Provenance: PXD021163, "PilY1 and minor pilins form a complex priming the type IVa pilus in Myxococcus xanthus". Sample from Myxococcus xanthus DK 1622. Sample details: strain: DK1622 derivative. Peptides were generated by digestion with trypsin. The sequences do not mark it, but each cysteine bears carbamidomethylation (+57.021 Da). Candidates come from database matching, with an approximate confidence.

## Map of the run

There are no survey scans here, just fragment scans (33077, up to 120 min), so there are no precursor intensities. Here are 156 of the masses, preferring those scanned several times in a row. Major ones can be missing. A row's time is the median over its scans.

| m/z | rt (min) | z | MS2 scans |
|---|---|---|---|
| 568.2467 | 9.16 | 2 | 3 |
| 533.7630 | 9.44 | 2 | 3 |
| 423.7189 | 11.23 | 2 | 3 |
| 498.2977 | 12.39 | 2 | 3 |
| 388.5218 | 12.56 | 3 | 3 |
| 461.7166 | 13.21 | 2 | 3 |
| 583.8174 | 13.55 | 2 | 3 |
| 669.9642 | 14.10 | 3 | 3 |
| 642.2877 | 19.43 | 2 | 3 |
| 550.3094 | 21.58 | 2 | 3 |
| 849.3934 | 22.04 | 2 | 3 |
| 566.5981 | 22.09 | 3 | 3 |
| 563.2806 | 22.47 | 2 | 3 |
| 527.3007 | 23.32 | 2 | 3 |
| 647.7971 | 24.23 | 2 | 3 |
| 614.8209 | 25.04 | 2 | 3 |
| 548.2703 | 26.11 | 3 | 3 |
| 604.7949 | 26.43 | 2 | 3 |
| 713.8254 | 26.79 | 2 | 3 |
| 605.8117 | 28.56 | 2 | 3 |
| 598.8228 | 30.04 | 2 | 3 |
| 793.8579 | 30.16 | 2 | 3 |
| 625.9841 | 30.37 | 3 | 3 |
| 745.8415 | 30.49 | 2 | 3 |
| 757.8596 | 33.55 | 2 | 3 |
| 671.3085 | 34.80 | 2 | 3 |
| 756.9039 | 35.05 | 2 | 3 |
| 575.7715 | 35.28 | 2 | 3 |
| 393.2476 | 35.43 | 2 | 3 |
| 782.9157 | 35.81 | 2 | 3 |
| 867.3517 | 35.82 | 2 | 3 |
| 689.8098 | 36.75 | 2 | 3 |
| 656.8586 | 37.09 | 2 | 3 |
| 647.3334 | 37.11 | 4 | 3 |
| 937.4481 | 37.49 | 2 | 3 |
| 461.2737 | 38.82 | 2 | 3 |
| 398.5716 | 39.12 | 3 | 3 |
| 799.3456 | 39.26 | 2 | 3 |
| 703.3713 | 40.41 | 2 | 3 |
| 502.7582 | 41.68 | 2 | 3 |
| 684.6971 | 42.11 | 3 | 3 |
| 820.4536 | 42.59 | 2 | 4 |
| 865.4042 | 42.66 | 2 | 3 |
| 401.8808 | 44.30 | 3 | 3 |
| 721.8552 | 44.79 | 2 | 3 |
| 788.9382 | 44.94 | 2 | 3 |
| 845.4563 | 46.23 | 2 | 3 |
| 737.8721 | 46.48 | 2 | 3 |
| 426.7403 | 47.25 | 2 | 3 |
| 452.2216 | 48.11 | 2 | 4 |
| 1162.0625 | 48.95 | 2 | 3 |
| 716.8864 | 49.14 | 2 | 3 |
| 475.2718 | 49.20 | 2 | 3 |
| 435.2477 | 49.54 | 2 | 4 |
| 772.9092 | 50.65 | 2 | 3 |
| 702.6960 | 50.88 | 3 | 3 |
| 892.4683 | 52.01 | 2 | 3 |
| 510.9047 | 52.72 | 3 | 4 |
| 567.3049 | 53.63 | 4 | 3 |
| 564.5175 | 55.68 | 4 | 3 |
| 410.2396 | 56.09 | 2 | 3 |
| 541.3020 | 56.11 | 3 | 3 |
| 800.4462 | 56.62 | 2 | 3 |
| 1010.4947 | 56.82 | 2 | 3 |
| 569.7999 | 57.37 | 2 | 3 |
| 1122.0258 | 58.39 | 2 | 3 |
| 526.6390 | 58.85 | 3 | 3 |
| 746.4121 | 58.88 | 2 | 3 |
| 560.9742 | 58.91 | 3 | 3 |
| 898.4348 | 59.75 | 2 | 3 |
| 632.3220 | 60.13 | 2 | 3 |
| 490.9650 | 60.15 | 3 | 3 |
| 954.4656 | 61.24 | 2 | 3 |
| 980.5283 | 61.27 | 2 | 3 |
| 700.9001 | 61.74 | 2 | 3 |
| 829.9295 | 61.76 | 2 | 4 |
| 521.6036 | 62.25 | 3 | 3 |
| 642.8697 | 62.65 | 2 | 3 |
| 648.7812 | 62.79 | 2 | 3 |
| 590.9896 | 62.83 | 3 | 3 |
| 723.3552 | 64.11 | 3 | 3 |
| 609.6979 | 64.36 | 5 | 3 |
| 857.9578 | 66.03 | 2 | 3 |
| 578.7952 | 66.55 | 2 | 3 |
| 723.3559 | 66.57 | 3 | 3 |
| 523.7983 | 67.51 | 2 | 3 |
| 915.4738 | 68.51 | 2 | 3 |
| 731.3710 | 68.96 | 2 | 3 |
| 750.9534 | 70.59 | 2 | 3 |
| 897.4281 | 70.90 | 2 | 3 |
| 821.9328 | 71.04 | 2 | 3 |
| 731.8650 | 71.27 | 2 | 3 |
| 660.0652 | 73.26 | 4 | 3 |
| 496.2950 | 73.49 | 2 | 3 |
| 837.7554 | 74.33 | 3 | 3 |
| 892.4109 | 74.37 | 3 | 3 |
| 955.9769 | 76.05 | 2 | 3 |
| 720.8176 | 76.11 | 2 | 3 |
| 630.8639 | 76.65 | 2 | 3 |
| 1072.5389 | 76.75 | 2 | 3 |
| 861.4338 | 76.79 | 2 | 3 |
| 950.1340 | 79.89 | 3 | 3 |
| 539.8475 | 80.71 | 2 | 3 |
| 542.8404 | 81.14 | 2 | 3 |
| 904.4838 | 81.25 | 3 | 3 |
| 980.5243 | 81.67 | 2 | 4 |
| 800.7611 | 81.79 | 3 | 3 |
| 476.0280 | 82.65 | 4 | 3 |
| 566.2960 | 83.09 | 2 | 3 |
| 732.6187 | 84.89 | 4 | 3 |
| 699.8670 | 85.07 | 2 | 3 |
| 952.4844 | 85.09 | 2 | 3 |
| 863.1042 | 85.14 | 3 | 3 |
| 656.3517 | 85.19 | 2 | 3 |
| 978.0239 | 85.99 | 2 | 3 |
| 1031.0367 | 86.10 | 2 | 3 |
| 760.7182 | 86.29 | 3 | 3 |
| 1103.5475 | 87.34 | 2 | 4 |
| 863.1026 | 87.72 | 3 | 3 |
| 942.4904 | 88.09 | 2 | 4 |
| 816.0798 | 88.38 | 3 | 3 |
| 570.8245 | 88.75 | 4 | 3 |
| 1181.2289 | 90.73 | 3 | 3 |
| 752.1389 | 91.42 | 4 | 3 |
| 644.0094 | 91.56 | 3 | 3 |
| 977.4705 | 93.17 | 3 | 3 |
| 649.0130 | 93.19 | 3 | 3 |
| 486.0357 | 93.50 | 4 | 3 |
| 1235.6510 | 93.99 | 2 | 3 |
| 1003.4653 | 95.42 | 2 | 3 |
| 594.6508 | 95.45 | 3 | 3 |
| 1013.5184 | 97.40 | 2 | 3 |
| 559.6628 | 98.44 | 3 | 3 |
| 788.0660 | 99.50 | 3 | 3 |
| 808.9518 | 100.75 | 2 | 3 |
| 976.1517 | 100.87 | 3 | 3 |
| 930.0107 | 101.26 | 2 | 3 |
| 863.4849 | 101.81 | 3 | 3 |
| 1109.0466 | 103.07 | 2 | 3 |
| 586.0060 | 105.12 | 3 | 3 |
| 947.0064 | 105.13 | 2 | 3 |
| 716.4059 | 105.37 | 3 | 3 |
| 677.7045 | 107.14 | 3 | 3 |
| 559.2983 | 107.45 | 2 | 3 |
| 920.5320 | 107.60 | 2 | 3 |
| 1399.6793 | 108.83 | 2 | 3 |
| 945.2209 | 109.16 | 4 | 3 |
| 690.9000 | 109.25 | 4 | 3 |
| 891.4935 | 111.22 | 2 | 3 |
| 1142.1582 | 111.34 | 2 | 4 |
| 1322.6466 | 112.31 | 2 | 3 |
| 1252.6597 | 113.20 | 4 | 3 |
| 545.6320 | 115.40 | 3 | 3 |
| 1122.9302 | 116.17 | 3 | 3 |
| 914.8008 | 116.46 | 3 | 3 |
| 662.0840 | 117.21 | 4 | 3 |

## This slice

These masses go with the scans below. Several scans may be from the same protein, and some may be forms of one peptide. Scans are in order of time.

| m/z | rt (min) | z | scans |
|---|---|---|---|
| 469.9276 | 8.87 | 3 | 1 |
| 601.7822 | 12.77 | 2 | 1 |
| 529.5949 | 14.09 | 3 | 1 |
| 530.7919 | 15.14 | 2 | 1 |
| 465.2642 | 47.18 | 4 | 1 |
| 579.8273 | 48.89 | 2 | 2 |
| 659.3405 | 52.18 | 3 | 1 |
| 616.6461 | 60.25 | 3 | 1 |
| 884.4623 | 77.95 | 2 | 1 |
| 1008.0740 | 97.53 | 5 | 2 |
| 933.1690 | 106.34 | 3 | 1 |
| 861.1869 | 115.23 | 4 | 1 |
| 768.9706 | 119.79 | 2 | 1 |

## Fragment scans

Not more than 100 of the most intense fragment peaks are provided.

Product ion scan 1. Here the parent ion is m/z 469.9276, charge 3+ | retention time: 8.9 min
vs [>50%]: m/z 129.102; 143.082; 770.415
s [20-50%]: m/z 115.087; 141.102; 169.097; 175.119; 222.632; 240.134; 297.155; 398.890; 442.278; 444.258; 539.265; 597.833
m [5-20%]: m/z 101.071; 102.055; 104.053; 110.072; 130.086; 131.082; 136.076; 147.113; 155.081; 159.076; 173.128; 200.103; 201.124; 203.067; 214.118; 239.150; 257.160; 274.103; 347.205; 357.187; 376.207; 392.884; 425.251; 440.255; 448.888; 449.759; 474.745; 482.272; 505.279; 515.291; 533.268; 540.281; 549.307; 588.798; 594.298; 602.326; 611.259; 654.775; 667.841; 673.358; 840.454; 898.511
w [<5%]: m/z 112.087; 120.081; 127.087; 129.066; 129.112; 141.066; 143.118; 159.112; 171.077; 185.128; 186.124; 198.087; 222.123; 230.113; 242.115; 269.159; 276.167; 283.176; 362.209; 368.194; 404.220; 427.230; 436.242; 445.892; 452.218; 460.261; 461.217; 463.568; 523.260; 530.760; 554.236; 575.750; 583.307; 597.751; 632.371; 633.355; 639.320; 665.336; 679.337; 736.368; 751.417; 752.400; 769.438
Ion assignments: imm Q at 101.071, imm R-NH3 at 112.087, a2 at 115.087, b2 at 143.082, y1 at 175.119, a3 at 186.124, b3 at 214.118, y4²⁺ at 222.632, int. ASA at 230.113, int. AAP at 240.134, y2 at 276.167, int. PAQ at 297.155, y3 at 347.205, int. APAQ at 368.194, y12³⁺ at 398.890, int. PAQK at 425.251, y4-NH3 at 427.230, y4 at 444.258, y9²⁺ at 449.759, y10-NH3²⁺ at 505.279, y5 at 515.291, y11²⁺ at 549.307, y12²⁺ at 597.833, y6 at 602.326, y13²⁺ at 633.355, y7 at 673.358, y8-H2O at 752.400, y8 at 770.415, y9 at 898.511
Sequence: AAAPAQKPASAPATR
Probability: 99%

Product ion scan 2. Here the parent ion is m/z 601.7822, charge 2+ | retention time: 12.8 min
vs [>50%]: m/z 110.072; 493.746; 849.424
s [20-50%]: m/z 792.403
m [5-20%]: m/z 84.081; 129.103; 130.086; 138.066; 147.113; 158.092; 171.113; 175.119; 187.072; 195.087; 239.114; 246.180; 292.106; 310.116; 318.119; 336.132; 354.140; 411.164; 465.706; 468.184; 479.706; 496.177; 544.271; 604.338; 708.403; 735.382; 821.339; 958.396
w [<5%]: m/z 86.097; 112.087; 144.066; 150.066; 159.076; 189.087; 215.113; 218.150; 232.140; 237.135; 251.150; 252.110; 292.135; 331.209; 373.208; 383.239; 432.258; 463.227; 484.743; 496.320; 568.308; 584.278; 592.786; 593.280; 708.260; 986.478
Ion assignments: imm H at 110.072, imm R-NH3 at 112.087, y1-NH3 at 158.092, y1 at 175.119, a2 at 189.087, int. HG at 195.087, y2-NH3 at 215.113, y2 at 232.140, int. TH at 239.114, int. HGG at 252.110, y3 at 331.209, b3-H2O at 336.132, b3 at 354.140, int. ATTV at 373.208, b4 at 411.164, y4 at 432.258, b5 at 468.184, y10-H2O²⁺ at 484.743, y10²⁺ at 493.746, y11²⁺ at 544.271, y6 at 604.338, y7 at 735.382, y8 at 792.403, y9 at 849.424, y10 at 986.478
Sequence: DTHGGMATTVGR
Probability: 99%
Probable second peptide in the scan: GEGDHPDIHVK [z=2] - y1 at 147.113, b2 at 187.072, y2 at 246.180, y3 at 383.239, b5 at 496.177, y4 at 496.320, b7 at 708.260, y6 at 708.403, b8 at 821.339, b9 at 958.396

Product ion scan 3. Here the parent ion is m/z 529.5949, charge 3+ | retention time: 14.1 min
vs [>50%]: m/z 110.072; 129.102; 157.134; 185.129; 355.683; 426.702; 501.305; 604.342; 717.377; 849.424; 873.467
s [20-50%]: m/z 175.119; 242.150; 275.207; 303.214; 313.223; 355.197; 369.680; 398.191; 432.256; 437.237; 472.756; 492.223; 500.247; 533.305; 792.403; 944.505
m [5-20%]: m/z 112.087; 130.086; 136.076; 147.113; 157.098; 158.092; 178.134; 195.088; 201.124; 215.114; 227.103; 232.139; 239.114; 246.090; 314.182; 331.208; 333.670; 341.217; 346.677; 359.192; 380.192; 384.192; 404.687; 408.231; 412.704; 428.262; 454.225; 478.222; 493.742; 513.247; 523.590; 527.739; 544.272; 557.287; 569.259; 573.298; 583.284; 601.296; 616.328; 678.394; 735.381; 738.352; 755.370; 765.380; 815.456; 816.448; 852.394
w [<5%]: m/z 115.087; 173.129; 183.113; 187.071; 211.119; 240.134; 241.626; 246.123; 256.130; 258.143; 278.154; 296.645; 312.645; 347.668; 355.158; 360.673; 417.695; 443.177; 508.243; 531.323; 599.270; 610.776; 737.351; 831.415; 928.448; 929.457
Relative to scan 2, the neutral mass is about 384.21 Da heavier. The peaks in common include that scan's y3, y4, y6, y7, y8, y9, y10²⁺ and y11²⁺. Moved by the same mass: that scan's b3 to 738.352 (b6 here), b5 to 852.394 (b8 here).
Ion assignments: imm H at 110.072, imm R-NH3 at 112.087, int. VG-CO at 129.102, int. VG at 157.098, y1-NH3 at 158.092, y1 at 175.119, int. HG at 195.088, a2 at 201.124, int. TH-CO at 211.119, y2-NH3 at 215.114, y2 at 232.139, int. TH at 239.114, int. TVG-H2O at 240.134, int. GGM at 246.090, int. TVG at 258.143, y3-NH3 at 314.182, y3 at 331.208, y7-H2O²⁺ at 359.192, b6-H2O²⁺ at 360.673, b6²⁺ at 369.680, b7²⁺ at 398.191, b8-H2O²⁺ at 417.695, b8²⁺ at 426.702, y4 at 432.256, b9²⁺ at 492.223, y10²⁺ at 493.742, b4 at 500.247, p-H2O³⁺ at 523.590, b10²⁺ at 527.739, y5 at 533.305, y11²⁺ at 544.272, b11-H2O²⁺ at 569.259, a5 at 573.298, b5-H2O at 583.284, b5 at 601.296, y6 at 604.342, y7-H2O at 717.377, y7 at 735.381, y14²⁺ at 737.351, b6 at 738.352, y8 at 792.403, y9-H2O at 831.415, y9 at 849.424, b8 at 852.394
Sequence: LDRDTHGGMATTVGR
Probability: 99%

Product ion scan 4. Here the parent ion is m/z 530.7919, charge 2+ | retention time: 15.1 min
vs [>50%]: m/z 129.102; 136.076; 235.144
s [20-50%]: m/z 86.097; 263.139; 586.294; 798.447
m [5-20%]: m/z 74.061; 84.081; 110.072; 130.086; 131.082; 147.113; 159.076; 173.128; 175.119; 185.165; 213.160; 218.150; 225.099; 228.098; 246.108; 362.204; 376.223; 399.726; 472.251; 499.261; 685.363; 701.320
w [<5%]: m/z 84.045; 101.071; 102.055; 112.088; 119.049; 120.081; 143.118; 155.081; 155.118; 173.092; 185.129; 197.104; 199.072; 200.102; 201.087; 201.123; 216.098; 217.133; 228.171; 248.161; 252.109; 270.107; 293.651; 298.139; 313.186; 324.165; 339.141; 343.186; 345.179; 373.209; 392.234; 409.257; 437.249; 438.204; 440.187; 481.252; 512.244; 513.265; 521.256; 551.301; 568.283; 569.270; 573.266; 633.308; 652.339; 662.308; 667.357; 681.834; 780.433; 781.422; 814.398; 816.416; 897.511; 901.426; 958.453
Ion assignments: imm T at 74.061, imm K-NH3 at 84.081, imm L/I at 86.097, imm H at 110.072, y1-H2O at 129.102, y1-NH3 at 130.086, imm Y at 136.076, y1 at 147.113, int. VL-CO at 185.165, int. SH-CO at 197.104, int. VL at 213.160, int. NT at 216.098, int. SH at 225.099, a2 at 235.144, y2 at 248.161, int. HN at 252.109, b2 at 263.139, y5²⁺ at 293.651, int. VSH at 324.165, int. SHN at 339.141, y6²⁺ at 343.186, y3-NH3 at 345.179, y3 at 362.204, b3 at 376.223, y7²⁺ at 399.726, int. LVSH at 437.249, int. SHNT at 440.187, y4-H2O at 481.252, y4 at 499.261, y5-H2O at 568.283, y5-NH3 at 569.270, y5 at 586.294, y6-H2O at 667.357, y6 at 685.363, y7-H2O at 780.433, y7-NH3 at 781.422, y7 at 798.447, y8 at 897.511
Sequence: YVLVSHNTK
Probability: 99%
Probable second peptide in the scan: TGSLDNPAER [z=2] - b2 at 159.076, y1 at 175.119, b3 at 246.108, y4 at 472.251, y6 at 701.320, y9 at 958.453

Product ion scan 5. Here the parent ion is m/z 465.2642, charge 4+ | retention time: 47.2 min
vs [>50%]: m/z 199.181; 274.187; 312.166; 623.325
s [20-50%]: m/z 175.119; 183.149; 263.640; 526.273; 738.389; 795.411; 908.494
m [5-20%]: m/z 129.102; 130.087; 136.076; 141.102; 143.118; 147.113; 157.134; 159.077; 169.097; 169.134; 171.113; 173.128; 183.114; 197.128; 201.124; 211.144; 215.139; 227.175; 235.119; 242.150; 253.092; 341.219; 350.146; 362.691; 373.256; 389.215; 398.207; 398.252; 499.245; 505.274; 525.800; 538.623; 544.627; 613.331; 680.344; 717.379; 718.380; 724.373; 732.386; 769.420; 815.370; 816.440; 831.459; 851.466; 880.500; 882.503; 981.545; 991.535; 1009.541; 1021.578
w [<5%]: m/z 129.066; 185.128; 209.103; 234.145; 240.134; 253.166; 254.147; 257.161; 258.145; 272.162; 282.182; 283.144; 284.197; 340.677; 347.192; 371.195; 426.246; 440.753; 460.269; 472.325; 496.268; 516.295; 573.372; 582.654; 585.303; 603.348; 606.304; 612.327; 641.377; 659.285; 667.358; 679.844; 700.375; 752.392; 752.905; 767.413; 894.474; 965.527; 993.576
Ion assignments: int. GA at 129.066, int. PA-CO at 141.102, int. LG-CO at 143.118, int. AL-CO at 157.134, int. PA at 169.097, int. LG at 171.113, y1 at 175.119, int. AL at 185.128, int. LT-H2O at 197.128, a2 at 199.181, int. LT at 215.139, b2 at 227.175, int. PH at 235.119, int. LGA at 242.150, int. HD at 253.092, int. GLT-H2O at 254.147, y2-NH3 at 257.161, y4²⁺ at 263.640, int. GLT at 272.162, y2 at 274.187, b3 at 284.197, y5²⁺ at 312.166, int. PHD at 350.146, y6²⁺ at 362.691, y3 at 389.215, int. GALR at 398.252, y4 at 526.273, y16³⁺ at 544.627, y5-NH3 at 606.304, y5 at 623.325, y6 at 724.373, y16²⁺ at 816.440, y8 at 894.474, b11 at 1021.578
Sequence: ILGALRPAGDGLTPHDVR
Probability: 99%

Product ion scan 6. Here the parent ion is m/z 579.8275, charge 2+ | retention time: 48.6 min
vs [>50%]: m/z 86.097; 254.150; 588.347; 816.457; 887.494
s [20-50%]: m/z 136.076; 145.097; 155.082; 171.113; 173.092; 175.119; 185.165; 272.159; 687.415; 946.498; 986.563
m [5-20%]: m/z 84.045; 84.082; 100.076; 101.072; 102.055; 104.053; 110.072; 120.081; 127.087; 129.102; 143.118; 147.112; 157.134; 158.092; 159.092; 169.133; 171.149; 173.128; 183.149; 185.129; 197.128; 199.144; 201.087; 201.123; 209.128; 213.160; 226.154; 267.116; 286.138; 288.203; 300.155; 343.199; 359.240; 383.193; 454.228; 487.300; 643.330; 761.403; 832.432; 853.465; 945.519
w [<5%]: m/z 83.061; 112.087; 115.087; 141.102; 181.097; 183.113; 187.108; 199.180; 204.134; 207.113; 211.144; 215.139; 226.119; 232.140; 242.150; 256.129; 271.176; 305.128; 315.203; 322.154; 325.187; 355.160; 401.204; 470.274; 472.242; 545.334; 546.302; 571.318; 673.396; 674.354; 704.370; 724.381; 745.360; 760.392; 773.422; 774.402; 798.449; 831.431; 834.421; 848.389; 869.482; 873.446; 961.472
Ion assignments: imm E-H2O at 84.045, imm L/I at 86.097, imm Q at 101.072, imm E at 102.055, imm R-NH3 at 112.087, int. VA-CO at 143.118, a2 at 145.097, b2-H2O at 155.082, int. AL-CO at 157.134, y1-NH3 at 158.092, int. VA at 171.113, b2 at 173.092, int. TV-CO at 173.128, y1 at 175.119, int. TV-H2O at 183.113, int. AL at 185.129, int. AE at 201.087, int. TV at 201.123, b3-H2O at 254.150, y2-NH3 at 271.176, b3 at 272.159, y2 at 288.203, int. VAE at 300.155, a4 at 315.203, b4-H2O at 325.187, b4 at 343.199, y3 at 359.240, int. TVAE at 401.204, b5-H2O at 454.228, y4-NH3 at 470.274, b5 at 472.242, y4 at 487.300, y5 at 588.347, y6 at 687.415, y7-H2O at 798.449, y7 at 816.457, y8-H2O at 869.482, y8 at 887.494, y9 at 986.563
Sequence: ATVAEVTQALR
Probability: 99%

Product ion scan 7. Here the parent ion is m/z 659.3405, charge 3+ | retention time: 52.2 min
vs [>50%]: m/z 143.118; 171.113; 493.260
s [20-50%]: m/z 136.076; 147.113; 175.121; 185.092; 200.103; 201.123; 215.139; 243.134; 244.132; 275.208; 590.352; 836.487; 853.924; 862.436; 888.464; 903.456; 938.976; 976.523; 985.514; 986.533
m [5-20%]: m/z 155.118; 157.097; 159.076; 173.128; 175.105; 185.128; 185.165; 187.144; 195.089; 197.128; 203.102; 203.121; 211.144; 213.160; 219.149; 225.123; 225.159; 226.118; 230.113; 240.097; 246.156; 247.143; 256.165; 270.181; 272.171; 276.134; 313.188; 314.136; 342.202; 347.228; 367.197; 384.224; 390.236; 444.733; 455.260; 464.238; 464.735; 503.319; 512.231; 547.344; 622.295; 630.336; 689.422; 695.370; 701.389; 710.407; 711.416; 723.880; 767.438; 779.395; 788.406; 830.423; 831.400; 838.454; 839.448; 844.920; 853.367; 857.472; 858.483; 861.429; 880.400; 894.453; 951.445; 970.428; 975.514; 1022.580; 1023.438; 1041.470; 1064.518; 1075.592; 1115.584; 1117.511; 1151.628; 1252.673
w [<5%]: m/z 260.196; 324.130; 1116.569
Ion assignments: a2 at 143.118, y1 at 147.113, b2 at 171.113, b3 at 270.181, y2 at 275.208, int. EGH at 324.130, y3 at 390.236, y4 at 503.319, b10-H2O²⁺ at 512.231, y5 at 590.352, y6 at 689.422, y12²⁺ at 695.370, y13²⁺ at 723.880, y14-H2O²⁺ at 779.395, y14²⁺ at 788.406, y7 at 836.487, y15-H2O²⁺ at 844.920, y15²⁺ at 853.924, y16-H2O²⁺ at 894.453, y16²⁺ at 903.456, y17²⁺ at 938.976, y9 at 1022.580, b10 at 1041.470, y10 at 1151.628, y11 at 1252.673
Sequence: VAVMEGHTESVFVSLDKK
Probability: 99%

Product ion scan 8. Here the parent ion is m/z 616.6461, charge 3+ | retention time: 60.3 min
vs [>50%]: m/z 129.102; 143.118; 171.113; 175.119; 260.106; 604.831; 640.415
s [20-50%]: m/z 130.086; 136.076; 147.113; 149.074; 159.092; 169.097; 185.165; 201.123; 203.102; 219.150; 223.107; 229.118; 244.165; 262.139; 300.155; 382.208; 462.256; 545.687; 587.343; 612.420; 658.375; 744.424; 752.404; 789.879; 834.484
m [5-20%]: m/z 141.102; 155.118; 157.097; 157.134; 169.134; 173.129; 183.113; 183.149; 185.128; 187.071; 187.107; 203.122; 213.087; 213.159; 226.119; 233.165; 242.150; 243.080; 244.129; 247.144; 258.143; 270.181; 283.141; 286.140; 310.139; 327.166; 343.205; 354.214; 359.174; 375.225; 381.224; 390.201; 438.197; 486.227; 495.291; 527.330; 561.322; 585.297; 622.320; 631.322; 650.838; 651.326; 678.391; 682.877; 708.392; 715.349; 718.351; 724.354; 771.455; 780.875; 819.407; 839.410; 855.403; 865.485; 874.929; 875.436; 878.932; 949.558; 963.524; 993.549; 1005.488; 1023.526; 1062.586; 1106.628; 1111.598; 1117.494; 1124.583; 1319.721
Relative to scan 7, this peptide measures about 128.08 Da lighter. Shared peaks include that scan's b2, b3 and y1. Moved by the same mass, divided by the ion's charge: scan 7's y4 to 375.225 (y3 here), y7 to 708.392 (y6 here), y10 to 1023.526 (y9 here), y11 to 1124.583 (y10 here), y12²⁺ to 631.322 (y11²⁺ here).
Ion assignments: y1-H2O at 129.102, y1-NH3 at 130.086, a2 at 143.118, y1 at 147.113, b2 at 171.113, y2-H2O at 244.129, y2 at 262.139, b3 at 270.181, y3 at 375.225, y4 at 462.256, y5 at 561.322, y11-H2O²⁺ at 622.320, y11²⁺ at 631.322, y12-NH3²⁺ at 651.326, y6 at 708.392, y13-H2O²⁺ at 715.349, y14-H2O²⁺ at 780.875, y14²⁺ at 789.879, y15²⁺ at 839.410, y16²⁺ at 874.929, y16²⁺+i at 875.436, y9 at 1023.526, y10 at 1124.583
Sequence: VAVMEGHTESVFVSLDK
Probability: 99%
Probable second peptide in the scan: MQVPAGGVIQLSQGVHPK [z=3] - y2 at 244.165, b2 at 260.106, b3 at 359.174, y3 at 381.224, y7 at 752.404, y8 at 865.485, y9 at 993.549, y10 at 1106.628

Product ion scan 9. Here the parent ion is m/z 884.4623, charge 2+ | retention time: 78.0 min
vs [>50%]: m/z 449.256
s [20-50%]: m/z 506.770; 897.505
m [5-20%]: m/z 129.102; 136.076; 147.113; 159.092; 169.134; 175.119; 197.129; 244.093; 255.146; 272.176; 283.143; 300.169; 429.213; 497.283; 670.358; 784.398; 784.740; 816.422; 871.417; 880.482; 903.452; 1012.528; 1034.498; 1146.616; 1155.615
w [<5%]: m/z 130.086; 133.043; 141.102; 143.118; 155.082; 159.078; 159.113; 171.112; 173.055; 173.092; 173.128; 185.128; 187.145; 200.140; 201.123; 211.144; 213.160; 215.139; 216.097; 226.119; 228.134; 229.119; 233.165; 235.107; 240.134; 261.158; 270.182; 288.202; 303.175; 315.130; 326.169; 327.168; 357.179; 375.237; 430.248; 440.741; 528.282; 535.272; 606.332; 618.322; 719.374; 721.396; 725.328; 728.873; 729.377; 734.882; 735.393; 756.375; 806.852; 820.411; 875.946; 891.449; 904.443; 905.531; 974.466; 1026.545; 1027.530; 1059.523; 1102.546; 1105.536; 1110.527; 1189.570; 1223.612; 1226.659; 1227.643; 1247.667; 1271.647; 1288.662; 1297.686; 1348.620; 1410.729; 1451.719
Ion assignments: imm W at 159.092, y1 at 175.119, int. EV-CO at 201.123, int. VL at 213.160, int. PQ at 226.119, int. EV at 229.119, y2-NH3 at 255.146, y2 at 272.176, b2 at 300.169, b3 at 429.213, y7-NH3²⁺ at 440.741, y7²⁺ at 449.256, y4 at 497.283, y8²⁺ at 506.770, b4 at 528.282, y11²⁺ at 670.358, y12²⁺ at 734.882, b7 at 871.417, p-NH3²⁺ at 875.946, y7-NH3 at 880.482, y7 at 897.505, y8 at 1012.528, y9-NH3 at 1110.527, y10-NH3 at 1223.612, b10 at 1271.647, y12-NH3 at 1451.719
Sequence: WIEVLDDPFRPQPR
Probability: 99%
Probable second peptide in the scan: DGAIYTPQTTLSGMLAK [z=2] - y1 at 147.113, b2 at 173.055, b3 at 244.093, b4 at 357.179, y6 at 606.332, y11 at 1146.616, y12 at 1247.667, y13 at 1410.729

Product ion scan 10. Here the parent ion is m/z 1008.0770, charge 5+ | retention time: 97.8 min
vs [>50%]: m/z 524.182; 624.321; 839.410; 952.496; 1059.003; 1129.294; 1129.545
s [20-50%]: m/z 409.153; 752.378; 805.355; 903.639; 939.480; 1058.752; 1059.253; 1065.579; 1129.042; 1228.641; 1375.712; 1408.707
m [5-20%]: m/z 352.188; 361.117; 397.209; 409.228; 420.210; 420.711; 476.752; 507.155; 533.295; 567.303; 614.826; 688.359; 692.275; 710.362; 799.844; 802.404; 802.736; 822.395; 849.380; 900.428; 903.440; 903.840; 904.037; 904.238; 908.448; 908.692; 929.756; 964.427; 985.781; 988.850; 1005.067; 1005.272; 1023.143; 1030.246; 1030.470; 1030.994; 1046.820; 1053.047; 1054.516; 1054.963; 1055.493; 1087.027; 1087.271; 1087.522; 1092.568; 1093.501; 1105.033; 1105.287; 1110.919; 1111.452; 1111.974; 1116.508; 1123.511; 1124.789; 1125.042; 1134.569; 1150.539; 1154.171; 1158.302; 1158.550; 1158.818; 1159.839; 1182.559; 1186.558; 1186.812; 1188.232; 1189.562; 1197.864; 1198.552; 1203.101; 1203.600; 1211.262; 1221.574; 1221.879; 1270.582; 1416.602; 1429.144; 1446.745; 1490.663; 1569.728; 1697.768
Ion assignments: -
Sequence: no reliable match

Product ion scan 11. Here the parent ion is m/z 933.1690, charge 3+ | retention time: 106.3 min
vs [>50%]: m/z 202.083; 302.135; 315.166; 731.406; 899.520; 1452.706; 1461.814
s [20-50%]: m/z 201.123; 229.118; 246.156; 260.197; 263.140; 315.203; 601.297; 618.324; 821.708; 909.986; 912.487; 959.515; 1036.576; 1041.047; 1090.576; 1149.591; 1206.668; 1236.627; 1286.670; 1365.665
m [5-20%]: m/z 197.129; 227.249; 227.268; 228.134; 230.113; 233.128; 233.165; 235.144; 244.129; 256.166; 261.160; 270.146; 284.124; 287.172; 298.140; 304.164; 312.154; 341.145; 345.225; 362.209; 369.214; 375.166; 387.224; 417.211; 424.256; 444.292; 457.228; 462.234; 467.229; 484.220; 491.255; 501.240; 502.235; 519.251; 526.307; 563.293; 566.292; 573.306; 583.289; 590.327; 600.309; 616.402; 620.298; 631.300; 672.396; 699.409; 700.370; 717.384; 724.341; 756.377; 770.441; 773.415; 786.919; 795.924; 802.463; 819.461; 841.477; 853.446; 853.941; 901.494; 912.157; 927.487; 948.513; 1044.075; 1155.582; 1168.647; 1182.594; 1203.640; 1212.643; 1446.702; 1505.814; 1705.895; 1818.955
Ion assignments: int. LD-CO at 201.123, b2 at 202.083, int. NL at 228.134, int. LD at 229.118, int. LF-CO at 233.165, int. VY-CO at 235.144, int. TAA at 244.129, int. GVV at 256.166, y2 at 260.197, int. LF at 261.160, int. VY at 263.140, int. PAD at 284.124, a3 at 287.172, b3-NH3 at 298.140, int. FGV at 304.164, b3 at 315.166, int. VVY at 362.209, int. VLDE at 457.228, b4 at 462.234, b5-H2O at 501.240, b5-NH3 at 502.235, b5 at 519.251, int. PSAGLH at 563.293, a6 at 590.327, b6-H2O at 600.309, b6-NH3 at 601.297, y6 at 616.402, b6 at 618.324, b7-NH3 at 700.370, b7 at 717.384, y15²⁺ at 731.406, y16-H2O²⁺ at 786.919, y16²⁺ at 795.924, y8 at 802.463, y17²⁺ at 853.446, y17²⁺+i at 853.941, y9 at 899.520, y18²⁺ at 909.986, p-NH3³⁺ at 927.487, y19²⁺ at 959.515, y10 at 1036.576, y20²⁺ at 1041.047, y21²⁺ at 1090.576, y23²⁺ at 1168.647, y12 at 1206.668, y15 at 1461.814, y17 at 1705.895, y18 at 1818.955
Sequence: SNLFGVVYVLDEPSAGLHPADTAALLK
Probability: 90%
Probable second peptide in the scan: SVDISESSNEFLDVVAR [z=2] - y2 at 246.156, b3 at 302.135, y3 at 345.225, y4 at 444.292, y8 at 948.513, y10 at 1149.591, y11 at 1236.627, y12 at 1365.665

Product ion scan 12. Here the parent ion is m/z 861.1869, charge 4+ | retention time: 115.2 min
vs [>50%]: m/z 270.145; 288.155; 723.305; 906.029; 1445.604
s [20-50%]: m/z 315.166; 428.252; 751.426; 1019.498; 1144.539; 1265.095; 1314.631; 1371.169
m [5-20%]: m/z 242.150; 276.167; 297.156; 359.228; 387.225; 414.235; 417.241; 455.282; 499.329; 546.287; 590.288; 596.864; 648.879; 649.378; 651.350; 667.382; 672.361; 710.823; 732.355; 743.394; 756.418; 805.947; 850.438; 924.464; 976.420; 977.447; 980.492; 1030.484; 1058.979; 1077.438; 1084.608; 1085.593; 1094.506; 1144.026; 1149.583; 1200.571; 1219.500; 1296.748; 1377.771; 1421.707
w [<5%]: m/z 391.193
Ion assignments: b3-H2O at 270.145, b3 at 288.155, int. VSQ-H2O at 297.156, int. VSQ at 315.166, a4 at 359.228, b4 at 387.225, int. VSQV at 414.235, y3 at 417.241, int. LVSQ at 428.252, int. LVEL at 455.282, y4 at 546.287, y12²⁺ at 723.305, y6 at 732.355, b15-H2O²⁺ at 751.426, y8 at 976.420, y19²⁺ at 1058.979, y20²⁺ at 1094.506, y21²⁺ at 1144.026, y22²⁺ at 1200.571, y10 at 1219.500, y23²⁺ at 1265.095, y24²⁺ at 1314.631, y25²⁺ at 1371.169, y12 at 1445.604
Sequence: SSLVSQVLVELVAGHLGHAVPENEDEGEELER
Probability: 99%

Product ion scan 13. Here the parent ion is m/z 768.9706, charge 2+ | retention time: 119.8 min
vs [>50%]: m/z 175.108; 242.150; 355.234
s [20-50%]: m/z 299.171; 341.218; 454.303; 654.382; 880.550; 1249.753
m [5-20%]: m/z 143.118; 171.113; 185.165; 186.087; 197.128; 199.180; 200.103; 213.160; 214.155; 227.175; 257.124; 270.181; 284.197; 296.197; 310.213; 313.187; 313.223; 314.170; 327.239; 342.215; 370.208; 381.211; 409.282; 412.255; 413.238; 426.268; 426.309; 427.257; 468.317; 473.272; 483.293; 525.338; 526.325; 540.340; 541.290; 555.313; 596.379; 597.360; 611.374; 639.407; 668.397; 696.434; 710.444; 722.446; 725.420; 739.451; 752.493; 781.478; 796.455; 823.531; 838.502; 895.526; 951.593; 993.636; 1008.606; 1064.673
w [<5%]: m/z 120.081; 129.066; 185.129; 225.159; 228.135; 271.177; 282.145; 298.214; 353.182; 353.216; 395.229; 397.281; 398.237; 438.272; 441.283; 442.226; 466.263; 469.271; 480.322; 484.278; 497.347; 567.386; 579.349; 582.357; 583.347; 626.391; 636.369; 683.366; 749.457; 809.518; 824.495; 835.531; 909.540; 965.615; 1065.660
Ion assignments: b2 at 129.066, y2 at 175.108, a3 at 214.155, b3 at 242.150, int. AQG at 257.124, y3-H2O at 270.181, int. LVA at 284.197, int. AIL at 298.214, int. QGL at 299.171, int. LAQ at 313.187, int. AEL at 314.170, a4 at 327.239, b4 at 355.234, int. LAQG at 370.208, int. AILV at 397.281, int. QGLV at 398.237, int. LVAE at 413.238, int. LLAQ at 426.268, a5 at 426.309, int. AELL at 427.257, b5 at 454.303, y5 at 473.272, a6 at 497.347, b6 at 525.338, a7 at 626.391, b7-H2O at 636.369, b7 at 654.382, b8-H2O at 749.457, b9 at 880.550, b10 at 993.636, b11 at 1064.673, b13 at 1249.753
Sequence: GAILVAELLLAQGLVG
Probability: 99%

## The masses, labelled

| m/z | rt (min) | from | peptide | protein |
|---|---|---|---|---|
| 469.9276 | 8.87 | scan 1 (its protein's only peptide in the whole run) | AAAPAQKPASAPATR | EfeO-type cupredoxin-like domain-containing protein (Q1D6V5) (rests on one peptide) |
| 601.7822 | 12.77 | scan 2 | DTHGGMATTVGR | asd |
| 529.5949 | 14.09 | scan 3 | LDRDTHGGMATTVGR | asd |
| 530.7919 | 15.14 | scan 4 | YVLVSHNTK | asd |
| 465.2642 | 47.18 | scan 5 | ILGALRPAGDGLTPHDVR | asd |
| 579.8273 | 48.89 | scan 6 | ATVAEVTQALR | asd |
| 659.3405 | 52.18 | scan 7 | VAVMEGHTESVFVSLDKK | asd |
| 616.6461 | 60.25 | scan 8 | VAVMEGHTESVFVSLDK | asd |
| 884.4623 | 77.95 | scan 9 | WIEVLDDPFRPQPR | asd |
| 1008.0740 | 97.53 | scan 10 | unknown | - |
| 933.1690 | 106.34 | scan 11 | SNLFGVVYVLDEPSAGLHPADTAALLK | uvrA |
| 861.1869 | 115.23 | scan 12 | SSLVSQVLVELVAGHLGHAVPENEDEGEELER | uvrA |
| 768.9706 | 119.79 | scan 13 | GAILVAELLLAQGLVG | asd |

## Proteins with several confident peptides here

- Scans 2, 3, 4, 5, 6, 7, 8, 9 and 13: 9 peptides of aspartate-semialdehyde dehydrogenase (asd, Q1D7W5). These scans cover residues 221-238, 246-274, 292-320, 333-341 and 347-362 of its 362 residues.
- Scans 11 and 12: 2 peptides of UvrABC system protein A (uvrA, Q1D6S4). These scans cover residues 402-428 and 543-574 of its 850 residues.